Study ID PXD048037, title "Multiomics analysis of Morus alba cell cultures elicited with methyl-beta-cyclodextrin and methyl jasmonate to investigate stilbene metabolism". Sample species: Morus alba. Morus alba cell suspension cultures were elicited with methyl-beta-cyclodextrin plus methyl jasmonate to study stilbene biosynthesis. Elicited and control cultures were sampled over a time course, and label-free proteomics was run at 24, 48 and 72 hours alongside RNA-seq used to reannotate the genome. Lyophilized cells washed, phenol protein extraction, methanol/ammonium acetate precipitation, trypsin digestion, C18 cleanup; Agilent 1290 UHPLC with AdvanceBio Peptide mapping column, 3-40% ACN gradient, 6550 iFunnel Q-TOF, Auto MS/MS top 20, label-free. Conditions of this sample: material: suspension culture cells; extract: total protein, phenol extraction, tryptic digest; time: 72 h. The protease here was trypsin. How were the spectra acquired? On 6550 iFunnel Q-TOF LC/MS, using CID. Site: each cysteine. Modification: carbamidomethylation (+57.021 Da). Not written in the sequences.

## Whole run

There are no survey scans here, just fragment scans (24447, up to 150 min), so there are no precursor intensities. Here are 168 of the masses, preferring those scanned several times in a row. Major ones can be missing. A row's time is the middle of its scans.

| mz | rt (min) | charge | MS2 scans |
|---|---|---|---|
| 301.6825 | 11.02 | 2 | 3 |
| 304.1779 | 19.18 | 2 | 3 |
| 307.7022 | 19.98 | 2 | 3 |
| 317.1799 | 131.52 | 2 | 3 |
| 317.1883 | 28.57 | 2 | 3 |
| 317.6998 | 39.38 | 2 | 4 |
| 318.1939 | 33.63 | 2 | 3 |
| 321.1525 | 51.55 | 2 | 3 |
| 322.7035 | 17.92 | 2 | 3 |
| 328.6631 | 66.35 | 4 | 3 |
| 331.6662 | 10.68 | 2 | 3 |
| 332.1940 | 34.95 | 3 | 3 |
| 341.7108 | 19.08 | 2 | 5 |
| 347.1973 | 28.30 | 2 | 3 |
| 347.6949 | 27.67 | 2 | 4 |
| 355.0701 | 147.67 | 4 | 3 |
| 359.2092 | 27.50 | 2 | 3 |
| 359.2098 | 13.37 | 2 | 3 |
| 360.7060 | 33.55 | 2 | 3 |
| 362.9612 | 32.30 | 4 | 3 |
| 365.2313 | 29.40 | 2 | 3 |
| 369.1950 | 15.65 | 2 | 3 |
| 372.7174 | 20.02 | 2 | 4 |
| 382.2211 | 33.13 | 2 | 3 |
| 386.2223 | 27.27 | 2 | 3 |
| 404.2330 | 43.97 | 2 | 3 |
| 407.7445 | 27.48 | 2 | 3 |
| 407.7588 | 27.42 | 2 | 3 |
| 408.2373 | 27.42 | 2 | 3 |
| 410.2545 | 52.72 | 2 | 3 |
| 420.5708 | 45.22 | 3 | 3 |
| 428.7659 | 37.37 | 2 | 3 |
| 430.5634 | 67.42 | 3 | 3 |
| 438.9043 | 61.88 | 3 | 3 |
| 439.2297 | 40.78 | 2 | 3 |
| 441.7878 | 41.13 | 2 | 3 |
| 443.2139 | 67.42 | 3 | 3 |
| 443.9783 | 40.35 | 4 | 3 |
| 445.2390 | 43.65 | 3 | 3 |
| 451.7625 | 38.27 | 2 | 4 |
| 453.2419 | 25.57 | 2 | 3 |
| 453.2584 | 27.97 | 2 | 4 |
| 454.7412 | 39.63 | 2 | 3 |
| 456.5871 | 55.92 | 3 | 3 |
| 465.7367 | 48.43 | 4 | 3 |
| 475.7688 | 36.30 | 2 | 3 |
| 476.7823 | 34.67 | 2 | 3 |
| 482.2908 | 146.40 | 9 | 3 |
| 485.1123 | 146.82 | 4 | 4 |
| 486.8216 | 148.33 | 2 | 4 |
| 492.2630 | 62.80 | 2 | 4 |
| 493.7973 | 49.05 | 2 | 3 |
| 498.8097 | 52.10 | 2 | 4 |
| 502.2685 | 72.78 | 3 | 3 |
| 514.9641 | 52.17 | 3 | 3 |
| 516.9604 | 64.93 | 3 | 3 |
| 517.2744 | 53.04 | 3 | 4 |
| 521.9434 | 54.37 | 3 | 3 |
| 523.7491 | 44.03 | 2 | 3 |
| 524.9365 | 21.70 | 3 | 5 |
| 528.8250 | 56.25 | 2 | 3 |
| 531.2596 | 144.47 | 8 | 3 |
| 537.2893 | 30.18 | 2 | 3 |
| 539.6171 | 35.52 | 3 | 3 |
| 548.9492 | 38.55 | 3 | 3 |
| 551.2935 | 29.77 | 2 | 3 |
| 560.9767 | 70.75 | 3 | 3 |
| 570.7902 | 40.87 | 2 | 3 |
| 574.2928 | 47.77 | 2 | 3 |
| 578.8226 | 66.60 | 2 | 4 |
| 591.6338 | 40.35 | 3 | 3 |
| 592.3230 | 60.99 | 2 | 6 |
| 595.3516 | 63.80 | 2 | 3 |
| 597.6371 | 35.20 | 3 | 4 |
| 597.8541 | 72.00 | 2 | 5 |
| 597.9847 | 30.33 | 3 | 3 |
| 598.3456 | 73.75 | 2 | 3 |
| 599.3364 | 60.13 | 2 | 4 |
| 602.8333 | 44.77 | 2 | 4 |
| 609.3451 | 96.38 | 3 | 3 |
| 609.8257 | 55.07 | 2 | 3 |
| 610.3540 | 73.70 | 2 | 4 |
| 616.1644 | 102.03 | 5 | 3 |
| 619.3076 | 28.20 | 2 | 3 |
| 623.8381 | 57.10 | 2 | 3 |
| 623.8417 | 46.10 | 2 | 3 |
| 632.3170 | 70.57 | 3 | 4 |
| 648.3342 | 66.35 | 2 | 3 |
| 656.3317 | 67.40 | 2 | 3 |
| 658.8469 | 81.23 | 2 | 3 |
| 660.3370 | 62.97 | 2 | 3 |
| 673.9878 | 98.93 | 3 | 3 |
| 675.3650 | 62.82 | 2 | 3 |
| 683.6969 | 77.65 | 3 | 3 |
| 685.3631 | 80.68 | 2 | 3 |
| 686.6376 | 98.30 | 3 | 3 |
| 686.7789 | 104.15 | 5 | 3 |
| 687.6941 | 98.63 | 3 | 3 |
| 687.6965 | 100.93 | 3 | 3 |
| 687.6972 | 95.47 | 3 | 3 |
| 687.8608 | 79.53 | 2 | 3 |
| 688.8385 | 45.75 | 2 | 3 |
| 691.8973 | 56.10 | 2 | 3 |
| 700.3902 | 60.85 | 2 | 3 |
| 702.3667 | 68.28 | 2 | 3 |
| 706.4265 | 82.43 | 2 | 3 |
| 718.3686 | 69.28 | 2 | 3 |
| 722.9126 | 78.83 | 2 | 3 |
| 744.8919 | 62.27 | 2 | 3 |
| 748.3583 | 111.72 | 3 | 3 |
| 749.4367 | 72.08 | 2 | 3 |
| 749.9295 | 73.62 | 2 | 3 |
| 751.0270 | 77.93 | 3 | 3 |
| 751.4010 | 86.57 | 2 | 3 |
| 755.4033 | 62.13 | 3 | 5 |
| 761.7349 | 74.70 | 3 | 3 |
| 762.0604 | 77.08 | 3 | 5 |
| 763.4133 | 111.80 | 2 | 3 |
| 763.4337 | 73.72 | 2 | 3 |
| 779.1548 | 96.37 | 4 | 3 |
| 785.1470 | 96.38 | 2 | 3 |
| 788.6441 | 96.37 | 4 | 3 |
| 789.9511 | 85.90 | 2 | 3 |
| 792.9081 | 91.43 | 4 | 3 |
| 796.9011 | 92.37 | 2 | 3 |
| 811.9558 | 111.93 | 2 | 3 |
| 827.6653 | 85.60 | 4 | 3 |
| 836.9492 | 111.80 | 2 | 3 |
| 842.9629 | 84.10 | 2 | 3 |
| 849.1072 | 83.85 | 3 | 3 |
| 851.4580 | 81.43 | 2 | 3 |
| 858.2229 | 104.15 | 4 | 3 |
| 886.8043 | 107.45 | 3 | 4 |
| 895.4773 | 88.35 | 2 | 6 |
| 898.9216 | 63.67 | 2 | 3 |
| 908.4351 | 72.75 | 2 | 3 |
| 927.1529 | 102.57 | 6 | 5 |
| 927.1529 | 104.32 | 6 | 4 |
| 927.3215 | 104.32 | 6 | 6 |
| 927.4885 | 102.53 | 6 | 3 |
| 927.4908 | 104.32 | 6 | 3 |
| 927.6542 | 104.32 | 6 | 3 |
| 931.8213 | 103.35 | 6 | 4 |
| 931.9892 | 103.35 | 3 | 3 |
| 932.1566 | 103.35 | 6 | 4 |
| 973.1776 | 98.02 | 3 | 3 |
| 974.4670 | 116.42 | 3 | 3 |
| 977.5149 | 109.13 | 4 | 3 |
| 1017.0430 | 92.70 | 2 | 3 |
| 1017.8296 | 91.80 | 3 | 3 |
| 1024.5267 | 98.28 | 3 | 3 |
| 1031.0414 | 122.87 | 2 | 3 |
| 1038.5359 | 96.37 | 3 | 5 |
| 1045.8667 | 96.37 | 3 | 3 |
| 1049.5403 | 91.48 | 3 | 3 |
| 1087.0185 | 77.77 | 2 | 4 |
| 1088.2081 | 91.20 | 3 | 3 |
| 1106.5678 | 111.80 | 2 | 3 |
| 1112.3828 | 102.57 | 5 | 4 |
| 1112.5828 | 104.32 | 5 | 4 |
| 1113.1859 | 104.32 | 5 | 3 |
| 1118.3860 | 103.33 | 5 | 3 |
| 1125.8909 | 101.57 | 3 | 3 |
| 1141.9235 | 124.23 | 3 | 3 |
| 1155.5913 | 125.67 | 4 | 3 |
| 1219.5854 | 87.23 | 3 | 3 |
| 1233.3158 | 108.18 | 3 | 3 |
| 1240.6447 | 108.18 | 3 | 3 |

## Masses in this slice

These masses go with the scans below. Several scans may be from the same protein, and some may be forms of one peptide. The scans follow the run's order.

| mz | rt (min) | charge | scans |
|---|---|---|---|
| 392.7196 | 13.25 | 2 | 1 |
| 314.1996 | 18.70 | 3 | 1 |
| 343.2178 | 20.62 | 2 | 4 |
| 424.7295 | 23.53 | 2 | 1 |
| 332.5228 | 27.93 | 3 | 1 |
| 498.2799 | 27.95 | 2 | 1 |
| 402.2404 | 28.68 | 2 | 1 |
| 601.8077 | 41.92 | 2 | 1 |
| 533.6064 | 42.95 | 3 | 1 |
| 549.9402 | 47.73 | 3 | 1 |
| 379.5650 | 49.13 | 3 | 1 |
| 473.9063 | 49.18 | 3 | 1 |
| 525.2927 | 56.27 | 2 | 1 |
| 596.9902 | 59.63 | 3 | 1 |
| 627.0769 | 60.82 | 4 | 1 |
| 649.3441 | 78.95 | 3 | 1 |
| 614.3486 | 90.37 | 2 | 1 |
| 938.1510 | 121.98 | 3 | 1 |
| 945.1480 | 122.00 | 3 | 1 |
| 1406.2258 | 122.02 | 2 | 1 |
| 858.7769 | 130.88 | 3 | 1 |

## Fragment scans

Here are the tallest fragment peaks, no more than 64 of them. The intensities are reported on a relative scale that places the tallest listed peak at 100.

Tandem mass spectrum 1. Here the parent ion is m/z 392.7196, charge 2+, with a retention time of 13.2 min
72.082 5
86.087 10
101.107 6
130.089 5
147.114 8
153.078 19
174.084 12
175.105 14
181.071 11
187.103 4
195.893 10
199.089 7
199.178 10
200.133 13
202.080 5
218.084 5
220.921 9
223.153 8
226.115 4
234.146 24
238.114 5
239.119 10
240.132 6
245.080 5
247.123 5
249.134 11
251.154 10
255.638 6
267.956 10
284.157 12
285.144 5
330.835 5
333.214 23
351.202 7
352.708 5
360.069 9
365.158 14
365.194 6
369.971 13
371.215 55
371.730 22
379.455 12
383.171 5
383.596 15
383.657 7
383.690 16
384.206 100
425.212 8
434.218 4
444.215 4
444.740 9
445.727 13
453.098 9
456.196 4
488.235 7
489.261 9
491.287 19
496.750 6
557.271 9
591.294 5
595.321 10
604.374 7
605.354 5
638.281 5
Peptide: no reliable match

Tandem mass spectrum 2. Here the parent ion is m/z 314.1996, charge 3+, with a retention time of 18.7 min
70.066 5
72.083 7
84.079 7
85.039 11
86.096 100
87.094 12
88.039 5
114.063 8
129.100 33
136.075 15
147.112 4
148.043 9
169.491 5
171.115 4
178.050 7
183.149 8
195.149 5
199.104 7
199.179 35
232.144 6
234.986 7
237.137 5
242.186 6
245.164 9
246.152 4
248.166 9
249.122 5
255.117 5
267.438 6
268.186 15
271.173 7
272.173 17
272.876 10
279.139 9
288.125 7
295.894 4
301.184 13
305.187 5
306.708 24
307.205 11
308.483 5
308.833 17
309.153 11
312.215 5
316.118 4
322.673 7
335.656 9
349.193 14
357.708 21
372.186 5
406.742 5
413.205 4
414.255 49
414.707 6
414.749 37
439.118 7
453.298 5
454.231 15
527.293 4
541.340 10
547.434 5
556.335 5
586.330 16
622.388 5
Peptide: LLKGEVGPK
Posterior probability: 98%
From: a variant or close relative of Aconitate hydratase (L484_001993, W9RLC6, Morus notabilis)
Peak labels: 70.066 (P immonium), 72.083 (V immonium), 86.096 (L/I immonium), 147.112 (y1+), 199.179 (a2+), 271.173 (b5++), 301.184 (y3+), 349.193 (y7-NH3++), 357.708 (y7++), 414.255 (y8++), 541.340 (b5+), 586.330 (y6+), 622.388 (b6-H2O+)

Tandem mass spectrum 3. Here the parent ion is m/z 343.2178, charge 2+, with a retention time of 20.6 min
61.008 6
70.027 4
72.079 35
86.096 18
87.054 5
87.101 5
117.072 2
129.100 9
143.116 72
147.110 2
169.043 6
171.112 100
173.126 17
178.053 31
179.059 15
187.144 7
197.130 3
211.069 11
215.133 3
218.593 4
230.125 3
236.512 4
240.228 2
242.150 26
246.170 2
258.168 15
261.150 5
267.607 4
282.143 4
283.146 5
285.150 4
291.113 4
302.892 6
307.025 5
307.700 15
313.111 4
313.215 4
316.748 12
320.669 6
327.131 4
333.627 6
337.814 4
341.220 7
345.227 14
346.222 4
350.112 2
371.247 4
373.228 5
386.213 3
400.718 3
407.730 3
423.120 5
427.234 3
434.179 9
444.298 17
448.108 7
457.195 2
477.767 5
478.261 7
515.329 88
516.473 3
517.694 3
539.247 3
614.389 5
Peptide: not identified

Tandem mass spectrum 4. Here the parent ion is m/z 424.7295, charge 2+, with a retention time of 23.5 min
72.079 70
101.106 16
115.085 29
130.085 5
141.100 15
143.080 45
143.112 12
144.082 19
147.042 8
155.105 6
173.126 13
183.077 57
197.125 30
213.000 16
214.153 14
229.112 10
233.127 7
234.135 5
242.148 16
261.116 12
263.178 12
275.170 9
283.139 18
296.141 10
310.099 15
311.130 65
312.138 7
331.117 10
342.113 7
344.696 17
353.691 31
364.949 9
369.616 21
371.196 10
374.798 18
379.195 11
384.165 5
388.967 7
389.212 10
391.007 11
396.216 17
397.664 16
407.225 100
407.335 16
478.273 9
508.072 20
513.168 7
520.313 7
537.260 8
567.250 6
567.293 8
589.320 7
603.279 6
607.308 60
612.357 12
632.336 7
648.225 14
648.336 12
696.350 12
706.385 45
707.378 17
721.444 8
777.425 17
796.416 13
Peptide: AAVETMVK
Posterior probability: 95%
From: Short-chain type (L484_002836, W9QIF4, Morus notabilis)
Peak labels: 72.079 (V immonium), 101.106 (K immonium), 115.085 (a2+), 130.085 (y1-NH3+), 143.080 (b2+), 214.153 (a3+), 242.148 (b3+), 353.691 (y6++), 371.196 (b4+), 389.212 (y7++), 478.273 (y4+), 603.279 (b6+), 607.308 (y5+), 706.385 (y6+), 777.425 (y7+)

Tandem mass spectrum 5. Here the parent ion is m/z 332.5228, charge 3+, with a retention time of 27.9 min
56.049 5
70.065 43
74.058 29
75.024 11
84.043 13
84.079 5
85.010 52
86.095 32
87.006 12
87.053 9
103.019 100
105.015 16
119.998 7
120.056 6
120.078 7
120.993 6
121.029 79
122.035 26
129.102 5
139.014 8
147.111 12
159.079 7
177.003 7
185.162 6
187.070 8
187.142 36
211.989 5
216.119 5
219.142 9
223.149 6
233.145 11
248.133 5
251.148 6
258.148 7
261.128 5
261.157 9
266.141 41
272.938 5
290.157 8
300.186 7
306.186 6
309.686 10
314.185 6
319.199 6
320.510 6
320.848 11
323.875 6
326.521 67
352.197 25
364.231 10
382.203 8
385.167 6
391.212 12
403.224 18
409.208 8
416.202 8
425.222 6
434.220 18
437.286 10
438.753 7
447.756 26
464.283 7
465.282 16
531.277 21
Peptide: TIHIPTGEK
Posterior probability: 99%
From: a variant or close relative of Aconitate hydratase (L484_001993, W9RLC6, Morus notabilis)
Peak labels: 70.065 (P immonium), 74.058 (T immonium), 84.043 (E-H2O immonium), 84.079 (K-NH3 immonium), 86.095 (L/I immonium), 129.102 (y1-H2O+), 147.111 (y1+), 187.142 (a2+), 233.145 (b4++), 258.148 (y2-H2O+), 266.141 (y5++), 326.521 (p-H2O+++), 352.197 (b3+), 364.231 (internal-IHI), 382.203 (y7-H2O++), 391.212 (y7++), 425.222 (b8++), 434.220 (y4+), 437.286 (a4+), 438.753 (y8-H2O++), 447.756 (y8++), 465.282 (b4+), 531.277 (y5+)

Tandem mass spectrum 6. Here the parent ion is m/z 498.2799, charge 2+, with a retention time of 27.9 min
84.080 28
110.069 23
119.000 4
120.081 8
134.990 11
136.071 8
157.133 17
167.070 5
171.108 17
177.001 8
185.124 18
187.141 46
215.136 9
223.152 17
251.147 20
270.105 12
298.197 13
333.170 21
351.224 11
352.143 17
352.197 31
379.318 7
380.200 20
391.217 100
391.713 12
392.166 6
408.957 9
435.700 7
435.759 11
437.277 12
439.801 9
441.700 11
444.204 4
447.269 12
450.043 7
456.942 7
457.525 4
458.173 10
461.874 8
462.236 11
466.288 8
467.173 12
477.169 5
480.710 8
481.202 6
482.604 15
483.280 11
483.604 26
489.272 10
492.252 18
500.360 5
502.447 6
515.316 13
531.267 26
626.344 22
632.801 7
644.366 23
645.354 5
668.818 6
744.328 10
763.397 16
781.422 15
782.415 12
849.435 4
Same neutral mass as scan 5, at another charge and at about the same time. Recurring here: that scan's b3+, y5+ and y7++.
Peptide: TIHIPTGEK
Posterior probability: 95%
From: a variant or close relative of Aconitate hydratase (L484_001993, W9RLC6, Morus notabilis)
Peak labels: 84.080 (K-NH3 immonium), 110.069 (H immonium), 187.141 (a2+), 215.136 (b2+), 333.170 (y3+), 352.197 (b3+), 391.217 (y7++), 447.269 (b4-H2O+), 489.272 (p-H2O++), 531.267 (y5+), 626.344 (y6-H2O+), 644.366 (y6+), 763.397 (y7-H2O+), 781.422 (y7+), 849.435 (b8+)

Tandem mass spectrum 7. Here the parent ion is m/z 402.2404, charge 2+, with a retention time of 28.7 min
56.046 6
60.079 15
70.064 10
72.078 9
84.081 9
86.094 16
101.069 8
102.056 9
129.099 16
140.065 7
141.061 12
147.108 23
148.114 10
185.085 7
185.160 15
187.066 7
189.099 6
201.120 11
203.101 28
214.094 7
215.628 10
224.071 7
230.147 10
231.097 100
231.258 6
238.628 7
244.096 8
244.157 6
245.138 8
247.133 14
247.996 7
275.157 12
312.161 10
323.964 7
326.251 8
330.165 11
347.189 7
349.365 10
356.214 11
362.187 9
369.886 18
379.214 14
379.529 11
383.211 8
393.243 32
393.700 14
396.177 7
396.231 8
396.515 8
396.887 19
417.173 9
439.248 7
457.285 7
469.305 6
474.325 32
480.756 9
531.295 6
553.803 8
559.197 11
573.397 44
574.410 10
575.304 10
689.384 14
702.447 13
Peptide: no confident match

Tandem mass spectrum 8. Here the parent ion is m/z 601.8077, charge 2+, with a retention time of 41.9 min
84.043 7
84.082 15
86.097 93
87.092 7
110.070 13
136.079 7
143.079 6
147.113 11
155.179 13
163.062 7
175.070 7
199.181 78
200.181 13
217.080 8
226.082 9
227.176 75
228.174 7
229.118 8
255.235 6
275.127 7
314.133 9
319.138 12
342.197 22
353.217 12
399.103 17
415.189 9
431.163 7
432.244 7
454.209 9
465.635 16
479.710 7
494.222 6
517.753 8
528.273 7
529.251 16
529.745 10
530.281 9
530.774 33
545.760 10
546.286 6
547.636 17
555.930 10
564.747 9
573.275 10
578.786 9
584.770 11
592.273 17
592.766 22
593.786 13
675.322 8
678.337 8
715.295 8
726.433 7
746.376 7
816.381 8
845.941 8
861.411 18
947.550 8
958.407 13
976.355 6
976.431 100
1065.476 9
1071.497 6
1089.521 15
Peptide: IIDWENTSPK
Posterior probability: 99%
From: a variant or close relative of Aconitate hydratase (L484_001993, W9RLC6, Morus notabilis)
Peak labels: 84.043 (E-H2O immonium), 84.082 (K-NH3 immonium), 86.097 (L/I immonium), 147.113 (y1+), 199.181 (a2+), 227.176 (b2+), 229.118 (internal-ID), 342.197 (b3+), 432.244 (y4+), 479.710 (y8-H2O++), 528.273 (b4+), 546.286 (y5+), 675.322 (y6+), 861.411 (y7+), 976.431 (y8+), 1071.497 (y9-H2O+), 1089.521 (y9+)

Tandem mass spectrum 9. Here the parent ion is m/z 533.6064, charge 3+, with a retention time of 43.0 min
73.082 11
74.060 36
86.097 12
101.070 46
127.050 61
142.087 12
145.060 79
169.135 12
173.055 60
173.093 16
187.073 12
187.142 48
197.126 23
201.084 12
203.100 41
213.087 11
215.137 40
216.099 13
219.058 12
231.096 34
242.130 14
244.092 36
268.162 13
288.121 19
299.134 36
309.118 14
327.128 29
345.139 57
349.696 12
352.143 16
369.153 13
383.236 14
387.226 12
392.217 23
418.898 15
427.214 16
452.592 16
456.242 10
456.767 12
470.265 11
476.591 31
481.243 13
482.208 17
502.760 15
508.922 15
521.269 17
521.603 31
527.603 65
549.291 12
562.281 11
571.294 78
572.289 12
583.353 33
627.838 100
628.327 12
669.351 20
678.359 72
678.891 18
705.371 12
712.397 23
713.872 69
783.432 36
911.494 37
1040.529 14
Peptide: GDATLTEGAAESLHVK
Posterior probability: 75%
Peak labels: 74.060 (y1++), 86.097 (L/I immonium), 145.060 (a2+), 173.055 (b2+), 187.142 (internal-TL-CO), 197.126 (internal-TL-H2O), 201.084 (internal-AE), 203.100 (internal-TE-CO), 213.087 (internal-TE-H2O), 215.137 (internal-TL), 216.099 (a3+), 231.096 (internal-TE), 244.092 (b3+), 327.128 (b4-H2O+), 345.139 (b4+), 383.236 (y3+), 392.217 (y7++), 456.242 (y9++), 527.603 (p-H2O+++), 562.281 (y11-H2O++), 571.294 (y11++), 583.353 (y5+), 627.838 (y12++), 669.351 (y13-H2O++), 678.359 (y13++), 705.371 (y14-NH3++), 712.397 (y6+), 713.872 (y14++), 783.432 (y7+), 911.494 (y9+), 1040.529 (y10+)

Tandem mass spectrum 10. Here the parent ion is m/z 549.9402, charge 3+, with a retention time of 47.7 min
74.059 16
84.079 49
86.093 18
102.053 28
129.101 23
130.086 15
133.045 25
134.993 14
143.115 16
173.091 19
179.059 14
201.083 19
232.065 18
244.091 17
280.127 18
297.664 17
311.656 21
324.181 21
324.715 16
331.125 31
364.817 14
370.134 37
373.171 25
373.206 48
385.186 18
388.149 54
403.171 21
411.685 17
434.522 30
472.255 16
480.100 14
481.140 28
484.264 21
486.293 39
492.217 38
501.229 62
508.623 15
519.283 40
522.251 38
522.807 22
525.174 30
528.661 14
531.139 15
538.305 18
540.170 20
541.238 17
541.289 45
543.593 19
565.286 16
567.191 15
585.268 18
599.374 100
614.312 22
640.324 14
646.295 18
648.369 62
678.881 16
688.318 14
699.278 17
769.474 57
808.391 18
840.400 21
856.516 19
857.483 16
Peptide: EAPLEAASACPGIYAK
Posterior probability: 90%
From: Protein EXORDIUM (L484_012732, W9RWH6, Morus notabilis)
Peak labels: 74.059 (y1++), 84.079 (K-NH3 immonium), 86.093 (L/I immonium), 102.053 (a1+), 129.101 (y1-H2O+), 130.086 (y1-NH3+), 173.091 (a2+), 201.083 (b2+), 280.127 (b3-H2O+), 522.251 (b5-H2O+), 648.369 (y6+), 808.391 (y7+), 840.400 (b9+)

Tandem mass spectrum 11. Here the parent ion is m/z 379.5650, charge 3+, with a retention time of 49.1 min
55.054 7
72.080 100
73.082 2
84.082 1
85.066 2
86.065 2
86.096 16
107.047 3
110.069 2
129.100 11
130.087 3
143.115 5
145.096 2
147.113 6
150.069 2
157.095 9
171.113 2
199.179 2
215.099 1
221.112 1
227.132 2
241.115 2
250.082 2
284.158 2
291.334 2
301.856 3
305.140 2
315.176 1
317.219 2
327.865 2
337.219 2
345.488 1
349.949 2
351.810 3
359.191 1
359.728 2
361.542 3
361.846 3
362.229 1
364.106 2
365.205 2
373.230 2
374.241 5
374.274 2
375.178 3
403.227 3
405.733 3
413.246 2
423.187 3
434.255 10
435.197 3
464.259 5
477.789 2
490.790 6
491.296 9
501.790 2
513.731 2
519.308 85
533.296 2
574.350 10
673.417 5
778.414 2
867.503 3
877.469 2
Peptide: VGIGHVSIGGLK
Posterior probability: 99%
From: Polyphenol oxidase (L484_012131, W9RDC2, Morus notabilis)
Peak labels: 72.080 (V immonium), 73.082 (V immonium iso1), 84.082 (K-NH3 immonium), 86.096 (L/I immonium), 110.069 (H immonium), 129.100 (a2+), 130.087 (y1-NH3+), 147.113 (y1+), 157.095 (b2+), 171.113 (internal-GI), 317.219 (y3+), 337.219 (y7++), 374.241 (y4+), 434.255 (y9++), 464.259 (b5+), 490.790 (y10++), 519.308 (y11++), 574.350 (y6+), 673.417 (y7+), 867.503 (y9+)

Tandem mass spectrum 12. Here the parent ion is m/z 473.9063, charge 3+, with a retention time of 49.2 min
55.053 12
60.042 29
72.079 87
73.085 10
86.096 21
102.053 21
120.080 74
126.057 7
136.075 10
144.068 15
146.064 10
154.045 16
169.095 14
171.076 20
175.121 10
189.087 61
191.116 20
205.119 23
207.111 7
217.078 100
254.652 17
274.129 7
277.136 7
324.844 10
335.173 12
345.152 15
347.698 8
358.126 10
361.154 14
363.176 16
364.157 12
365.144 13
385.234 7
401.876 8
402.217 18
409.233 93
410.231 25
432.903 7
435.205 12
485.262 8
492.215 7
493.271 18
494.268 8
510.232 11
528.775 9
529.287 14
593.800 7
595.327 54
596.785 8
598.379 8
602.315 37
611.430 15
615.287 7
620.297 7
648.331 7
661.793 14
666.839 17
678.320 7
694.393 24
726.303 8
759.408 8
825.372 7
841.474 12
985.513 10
Peptide: SEFAGSFVSVPHR
Posterior probability: 99%
From: Polyphenol oxidase (L484_012131, W9RDC2, Morus notabilis)
Peak labels: 72.079 (V immonium), 102.053 (E immonium), 120.080 (F immonium), 175.121 (y1+), 189.087 (a2+), 205.119 (y3++), 217.078 (b2+), 254.652 (y4++), 347.698 (y6++), 364.157 (b3+), 401.876 (y11+++), 409.233 (y3+), 492.215 (b5+), 493.271 (y9++), 528.775 (y10++), 593.800 (y11-NH3++), 595.327 (y5+), 602.315 (y11++), 666.839 (y12++), 694.393 (y6+), 726.303 (b7+), 825.372 (b8+), 841.474 (y7+), 985.513 (y9+)

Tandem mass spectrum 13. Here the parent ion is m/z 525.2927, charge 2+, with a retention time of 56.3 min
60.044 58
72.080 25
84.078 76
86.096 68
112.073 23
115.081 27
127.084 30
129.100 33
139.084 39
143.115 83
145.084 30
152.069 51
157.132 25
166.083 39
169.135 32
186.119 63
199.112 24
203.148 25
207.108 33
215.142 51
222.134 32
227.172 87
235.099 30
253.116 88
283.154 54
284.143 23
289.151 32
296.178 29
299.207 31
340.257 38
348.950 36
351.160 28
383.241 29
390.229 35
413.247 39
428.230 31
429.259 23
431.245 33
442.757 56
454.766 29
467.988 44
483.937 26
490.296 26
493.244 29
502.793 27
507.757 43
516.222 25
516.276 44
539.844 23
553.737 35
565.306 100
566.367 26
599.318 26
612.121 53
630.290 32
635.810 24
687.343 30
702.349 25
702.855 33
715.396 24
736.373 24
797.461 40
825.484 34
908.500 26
Peptide: unidentified

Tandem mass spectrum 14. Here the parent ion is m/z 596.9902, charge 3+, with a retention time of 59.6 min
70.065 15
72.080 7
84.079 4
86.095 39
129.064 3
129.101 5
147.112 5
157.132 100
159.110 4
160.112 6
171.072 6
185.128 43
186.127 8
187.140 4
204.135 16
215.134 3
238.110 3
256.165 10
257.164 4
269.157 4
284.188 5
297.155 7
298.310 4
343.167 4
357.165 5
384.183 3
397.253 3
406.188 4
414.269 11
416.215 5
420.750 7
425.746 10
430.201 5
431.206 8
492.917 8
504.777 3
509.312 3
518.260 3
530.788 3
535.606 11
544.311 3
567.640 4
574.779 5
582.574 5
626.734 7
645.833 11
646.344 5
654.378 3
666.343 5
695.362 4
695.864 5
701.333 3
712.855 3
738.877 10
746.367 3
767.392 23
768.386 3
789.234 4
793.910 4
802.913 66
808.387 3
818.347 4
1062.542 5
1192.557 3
Peptide: ALAGSVDIDFEKEPIGK
Posterior probability: 90%
From: Aconitate hydratase (L484_001993, W9RLC6, Morus notabilis)
Peak labels: 70.065 (P immonium), 72.080 (V immonium), 86.095 (L/I immonium), 129.064 (internal-AG), 129.101 (y1-H2O+), 147.112 (y1+), 157.132 (a2+), 159.110 (y3++), 185.128 (b2+), 204.135 (y2+), 256.165 (b3+), 414.269 (y4+), 535.606 (y15+++), 645.833 (y11++), 654.378 (y6-NH3+), 695.362 (y12++), 695.864 (y12++ iso1), 738.877 (y13++), 767.392 (y14++), 793.910 (y15-H2O++), 802.913 (y15++), 1062.542 (y9+)

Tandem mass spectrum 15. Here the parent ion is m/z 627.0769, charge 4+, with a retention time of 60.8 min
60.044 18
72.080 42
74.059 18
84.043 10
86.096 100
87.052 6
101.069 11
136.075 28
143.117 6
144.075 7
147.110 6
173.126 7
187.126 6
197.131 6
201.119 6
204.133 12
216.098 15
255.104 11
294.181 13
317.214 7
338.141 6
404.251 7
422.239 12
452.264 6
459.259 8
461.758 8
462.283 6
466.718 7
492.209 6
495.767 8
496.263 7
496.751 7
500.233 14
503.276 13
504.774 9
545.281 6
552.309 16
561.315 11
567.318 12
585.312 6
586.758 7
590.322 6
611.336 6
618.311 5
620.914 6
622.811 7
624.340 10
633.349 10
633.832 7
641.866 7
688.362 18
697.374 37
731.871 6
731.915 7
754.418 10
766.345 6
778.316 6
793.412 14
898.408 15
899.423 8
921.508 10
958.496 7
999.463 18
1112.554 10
Peptide: KPAHSSLTVSLGSQLTDDTYSLGK
Posterior probability: 99%
From: Protein EXORDIUM (L484_012732, W9RWH6, Morus notabilis)
Peak labels: 60.044 (S immonium), 72.080 (V immonium), 74.059 (y1++), 84.043 (Q-NH3 immonium), 86.096 (L/I immonium), 101.069 (Q immonium), 136.075 (Y immonium), 147.110 (y1+), 204.133 (y2+), 216.098 (internal-SQ), 317.214 (y3+), 404.251 (y4+), 452.264 (b9-H2O++), 495.767 (b10-H2O++), 496.263 (b10-NH3++), 500.233 (y9++), 503.276 (b5-H2O+), 504.774 (b10++), 552.309 (b11-H2O++), 561.315 (b11++), 567.318 (y5+), 622.811 (p-NH3++++), 624.340 (b13-H2O++), 633.349 (b13++), 688.362 (b14-H2O++), 697.374 (b14++), 898.408 (y8+), 921.508 (b9+), 999.463 (y9+), 1112.554 (y10+)

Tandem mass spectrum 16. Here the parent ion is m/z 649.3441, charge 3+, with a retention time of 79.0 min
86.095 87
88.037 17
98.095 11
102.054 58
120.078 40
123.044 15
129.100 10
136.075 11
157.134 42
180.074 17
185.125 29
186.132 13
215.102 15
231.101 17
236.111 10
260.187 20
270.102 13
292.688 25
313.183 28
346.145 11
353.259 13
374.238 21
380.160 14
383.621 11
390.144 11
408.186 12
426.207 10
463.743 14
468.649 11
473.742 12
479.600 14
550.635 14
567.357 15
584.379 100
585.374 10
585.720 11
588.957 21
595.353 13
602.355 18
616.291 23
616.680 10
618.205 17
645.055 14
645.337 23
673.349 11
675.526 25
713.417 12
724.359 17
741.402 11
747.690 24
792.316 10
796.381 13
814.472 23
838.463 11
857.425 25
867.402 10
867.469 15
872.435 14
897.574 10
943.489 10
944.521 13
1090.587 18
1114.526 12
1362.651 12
Peptide: ALAGTVDIDFETEPIGLGK
Posterior probability: 90%
From: a variant or close relative of Aconitate hydratase (L484_001993, W9RLC6, Morus notabilis)
Peak labels: 86.095 (L/I immonium), 102.054 (E immonium), 120.078 (F immonium), 157.134 (a2+), 185.125 (b2+), 215.102 (internal-VD), 292.688 (y6++), 313.183 (b4+), 374.238 (y4+), 463.743 (y9-NH3++), 567.357 (y6-NH3+), 584.379 (y6+), 713.417 (y7+), 741.402 (b8+), 814.472 (y8+), 872.435 (y17-H2O++), 1090.587 (y10+), 1114.526 (b11-H2O+), 1362.651 (b13+)

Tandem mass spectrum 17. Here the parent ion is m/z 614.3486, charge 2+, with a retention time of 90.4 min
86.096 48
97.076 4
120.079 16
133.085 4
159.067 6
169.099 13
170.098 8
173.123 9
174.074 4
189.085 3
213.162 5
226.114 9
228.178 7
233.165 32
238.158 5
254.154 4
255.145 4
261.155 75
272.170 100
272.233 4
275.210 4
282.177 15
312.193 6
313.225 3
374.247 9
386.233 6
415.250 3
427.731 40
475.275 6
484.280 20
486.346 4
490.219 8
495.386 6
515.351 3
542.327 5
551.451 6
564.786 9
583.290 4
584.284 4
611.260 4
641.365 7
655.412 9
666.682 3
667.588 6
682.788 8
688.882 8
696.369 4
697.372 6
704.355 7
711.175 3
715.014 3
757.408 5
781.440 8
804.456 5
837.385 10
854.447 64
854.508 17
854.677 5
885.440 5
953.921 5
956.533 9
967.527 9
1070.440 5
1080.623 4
Peptide: FLLPAIWDPR
Posterior probability: 99%
From: Protein EXORDIUM-like 2 (L484_012733, W9RFX2, Morus notabilis)
Peak labels: 86.096 (L/I immonium), 120.079 (F immonium), 233.165 (a2+), 255.145 (y2-NH3+), 261.155 (b2+), 272.170 (y2+), 374.247 (b3+), 427.731 (y7++), 475.275 (y8-H2O++), 484.280 (y8++), 542.327 (b5+), 583.290 (internal-PAIWD), 655.412 (b6+), 757.408 (y6+), 854.447 (y7+), 956.533 (b8+), 967.527 (y8+), 1080.623 (y9+)

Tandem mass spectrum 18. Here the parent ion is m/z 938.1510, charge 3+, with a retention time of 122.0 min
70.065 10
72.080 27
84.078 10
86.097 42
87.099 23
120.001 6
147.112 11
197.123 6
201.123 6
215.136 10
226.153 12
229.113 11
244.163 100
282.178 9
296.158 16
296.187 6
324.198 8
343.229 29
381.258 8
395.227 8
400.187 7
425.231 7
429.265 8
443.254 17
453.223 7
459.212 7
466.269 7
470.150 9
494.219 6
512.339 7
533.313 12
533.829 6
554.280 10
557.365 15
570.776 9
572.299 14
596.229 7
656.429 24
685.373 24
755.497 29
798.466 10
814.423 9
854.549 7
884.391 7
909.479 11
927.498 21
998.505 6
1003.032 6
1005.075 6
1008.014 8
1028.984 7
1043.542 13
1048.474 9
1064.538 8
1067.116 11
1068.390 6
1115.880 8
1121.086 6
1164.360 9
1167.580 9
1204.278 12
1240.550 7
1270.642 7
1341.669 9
Peptide: LDITELLEDLDAEEDENVVVTLVPK picked at isotope +1
Posterior probability: 65%
Next best: LDITELLEDLDAEEDEN[Deamidated]VVVTLVPK (20%)
A deamidated peptide is hard to tell from a heavier isotope of the unmodified one.
From: Polyphenol oxidase (L484_012131, W9RDC2, Morus notabilis)
Peak labels (best match): 70.065 (P immonium), 72.080 (V immonium), 86.097 (L/I immonium), 147.112 (y1+), 201.123 (a2+), 215.136 (internal-IT), 226.153 (y2-H2O+), 229.113 (b2+), 244.163 (y2+), 343.229 (y3+), 425.231 (b4-H2O+), 443.254 (b4+), 554.280 (b5-H2O+), 557.365 (y5+), 572.299 (b5+), 656.429 (y6+), 685.373 (b6+), 755.497 (y7+), 798.466 (b7+), 854.549 (y8+), 909.479 (b8-H2O+), 927.498 (b8+), 998.505 (y18-H2O++), 1270.642 (b11+), 1341.669 (b12+)

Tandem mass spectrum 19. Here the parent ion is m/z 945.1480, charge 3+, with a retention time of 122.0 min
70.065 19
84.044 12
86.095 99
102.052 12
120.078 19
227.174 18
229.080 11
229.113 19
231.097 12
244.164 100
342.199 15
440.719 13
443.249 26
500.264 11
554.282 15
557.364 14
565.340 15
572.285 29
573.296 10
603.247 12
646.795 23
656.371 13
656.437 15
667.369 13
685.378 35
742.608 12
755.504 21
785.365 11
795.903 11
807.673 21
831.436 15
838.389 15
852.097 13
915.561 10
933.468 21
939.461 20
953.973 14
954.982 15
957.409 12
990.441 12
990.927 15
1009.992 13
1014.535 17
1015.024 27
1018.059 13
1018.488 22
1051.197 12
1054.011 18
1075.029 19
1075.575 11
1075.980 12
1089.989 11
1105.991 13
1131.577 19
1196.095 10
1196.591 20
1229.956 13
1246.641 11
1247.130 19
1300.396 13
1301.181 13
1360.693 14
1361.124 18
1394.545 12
Peptide: LDITELLEDLDAEEDENVVVTLVPK with a sodium ion in place of a proton (+21.982 Da); the site is not settled
Posterior probability: 40%
From: Polyphenol oxidase (L484_012131, W9RDC2, Morus notabilis), if the peptide is right
Peak labels: 70.065 (P immonium), 84.044 (E-H2O immonium), 86.095 (L/I immonium), 227.174 (internal-LL), 231.097 (internal-TE), 244.164 (y2+), 342.199 (b3+), 443.249 (b4+), 554.282 (b5-H2O+), 557.364 (y5+), 572.285 (b5+), 656.437 (y6+), 667.369 (b6-H2O+), 685.378 (b6+), 755.504 (y7+), 939.461 (p-NH3+++), 953.973 (y17++), 1009.992 (y18-NH3++), 1018.488 (y18++), 1075.029 (y19++), 1131.577 (y20++), 1196.095 (y21++), 1196.591 (y21++ iso1), 1246.641 (y22++), 1360.693 (y24++)

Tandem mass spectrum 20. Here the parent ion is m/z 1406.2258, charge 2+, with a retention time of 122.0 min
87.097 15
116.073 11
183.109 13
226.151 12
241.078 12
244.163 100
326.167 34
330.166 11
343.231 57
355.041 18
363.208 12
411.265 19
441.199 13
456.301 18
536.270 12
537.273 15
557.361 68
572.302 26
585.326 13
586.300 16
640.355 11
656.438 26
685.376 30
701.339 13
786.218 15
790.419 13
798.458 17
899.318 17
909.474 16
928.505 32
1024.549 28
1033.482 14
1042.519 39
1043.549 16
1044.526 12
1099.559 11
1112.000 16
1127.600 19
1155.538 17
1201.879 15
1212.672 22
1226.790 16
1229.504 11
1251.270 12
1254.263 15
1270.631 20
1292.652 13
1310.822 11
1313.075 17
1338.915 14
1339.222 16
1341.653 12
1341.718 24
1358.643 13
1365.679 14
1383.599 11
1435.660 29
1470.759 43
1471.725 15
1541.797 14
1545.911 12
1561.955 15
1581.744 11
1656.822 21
Peptide: LDITELLEDLDAEEDENVVVTLVPK
Posterior probability: 99%
From: Polyphenol oxidase (L484_012131, W9RDC2, Morus notabilis)
Peak labels: 226.151 (y2-H2O+), 244.163 (y2+), 330.166 (internal-DIT), 343.231 (y3+), 557.361 (y5+), 656.438 (y6+), 685.376 (b6+), 798.458 (b7+), 909.474 (b8-H2O+), 1042.519 (b9+), 1212.672 (y11+), 1270.631 (b11+), 1341.653 (b12+), 1341.718 (y12+), 1470.759 (y13+), 1541.797 (y14+), 1581.744 (b14-H2O+), 1656.822 (y15+)

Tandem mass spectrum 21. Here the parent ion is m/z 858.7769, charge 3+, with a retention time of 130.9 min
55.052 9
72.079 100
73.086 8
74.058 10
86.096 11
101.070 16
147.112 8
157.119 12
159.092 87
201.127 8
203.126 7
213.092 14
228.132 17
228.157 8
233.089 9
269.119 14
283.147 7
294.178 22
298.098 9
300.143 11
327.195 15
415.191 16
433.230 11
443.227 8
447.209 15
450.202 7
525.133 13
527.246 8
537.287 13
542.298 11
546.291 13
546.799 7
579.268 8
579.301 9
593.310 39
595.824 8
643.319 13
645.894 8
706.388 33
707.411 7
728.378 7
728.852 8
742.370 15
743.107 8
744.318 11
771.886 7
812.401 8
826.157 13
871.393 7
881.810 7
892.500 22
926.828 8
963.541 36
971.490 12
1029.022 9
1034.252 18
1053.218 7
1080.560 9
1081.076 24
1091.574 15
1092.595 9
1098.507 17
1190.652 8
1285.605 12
Peptide: DIWPTTEEIAEVVQASVLPAMFK
Posterior probability: 90%
From: Aconitate hydratase (L484_001993, W9RLC6, Morus notabilis)
Peak labels: 72.079 (V immonium), 86.096 (L/I immonium), 101.070 (Q immonium), 147.112 (y1+), 159.092 (W immonium), 201.127 (a2+), 228.132 (internal-VQ), 294.178 (y2+), 415.191 (b3+), 537.287 (y10-H2O++), 546.291 (y10++), 593.310 (y5+), 595.824 (y11++), 706.388 (y6+), 892.500 (y8+), 963.541 (y9+), 1080.560 (y20++), 1091.574 (y10+), 1190.652 (y11+), 1285.605 (b11+)

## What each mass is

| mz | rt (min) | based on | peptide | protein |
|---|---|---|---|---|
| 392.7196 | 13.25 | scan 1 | no label | - |
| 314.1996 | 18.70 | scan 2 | LLKGEVGPK | a variant or close relative of Aconitate hydratase (W9RLC6) |
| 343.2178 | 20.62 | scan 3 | no label | - |
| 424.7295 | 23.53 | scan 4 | AAVETMVK | Short-chain type (W9QIF4) |
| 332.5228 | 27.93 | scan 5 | TIHIPTGEK | a variant or close relative of Aconitate hydratase (W9RLC6) |
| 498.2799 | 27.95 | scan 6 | TIHIPTGEK | a variant or close relative of Aconitate hydratase (W9RLC6) |
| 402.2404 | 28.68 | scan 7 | no label | - |
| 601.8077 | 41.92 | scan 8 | IIDWENTSPK | a variant or close relative of Aconitate hydratase (W9RLC6) |
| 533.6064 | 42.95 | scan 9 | GDATLTEGAAESLHVK (uncertain) | - |
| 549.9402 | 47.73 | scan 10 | EAPLEAASACPGIYAK | Protein EXORDIUM (W9RWH6) |
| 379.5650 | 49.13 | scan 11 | VGIGHVSIGGLK | Polyphenol oxidase (W9RDC2) |
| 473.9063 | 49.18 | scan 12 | SEFAGSFVSVPHR | Polyphenol oxidase (W9RDC2) |
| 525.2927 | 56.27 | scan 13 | no label | - |
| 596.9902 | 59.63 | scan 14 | ALAGSVDIDFEKEPIGK | Aconitate hydratase (W9RLC6) |
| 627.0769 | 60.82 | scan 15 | KPAHSSLTVSLGSQLTDDTYSLGK | Protein EXORDIUM (W9RWH6) |
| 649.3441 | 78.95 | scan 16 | ALAGTVDIDFETEPIGLGK | a variant or close relative of Aconitate hydratase (W9RLC6) |
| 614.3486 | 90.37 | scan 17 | FLLPAIWDPR | Protein EXORDIUM-like 2 (W9RFX2) |
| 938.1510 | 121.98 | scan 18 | LDITELLEDLDAEEDENVVVTLVPK picked at isotope +1 (uncertain) | Polyphenol oxidase (W9RDC2) |
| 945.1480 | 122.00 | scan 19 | LDITELLEDLDAEEDENVVVTLVPK + a sodium ion in place of a proton (+21.982 Da) (site open) (only a guess) | Polyphenol oxidase (W9RDC2), if the peptide is right |
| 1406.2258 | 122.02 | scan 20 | LDITELLEDLDAEEDENVVVTLVPK | Polyphenol oxidase (W9RDC2) |
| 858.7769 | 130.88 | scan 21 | DIWPTTEEIAEVVQASVLPAMFK | Aconitate hydratase (W9RLC6) |

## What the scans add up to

- Scans 2, 5, 6, 8, 14, 16 and 21: 6 peptides of Aconitate hydratase (L484_001993, W9RLC6, Morus notabilis) or of its close relatives.
- Scans 10 and 15: 2 peptides of Protein EXORDIUM (L484_012732, W9RWH6, Morus notabilis). These scans cover residues 104-127 and 255-270 of its 317 residues.
- Scans 11, 12, 18 and 20: 3 peptides of Polyphenol oxidase (L484_012131, W9RDC2, Morus notabilis). These scans cover residues 535-547 and 560-596 of its 601 residues. Scan 19 may belong here too.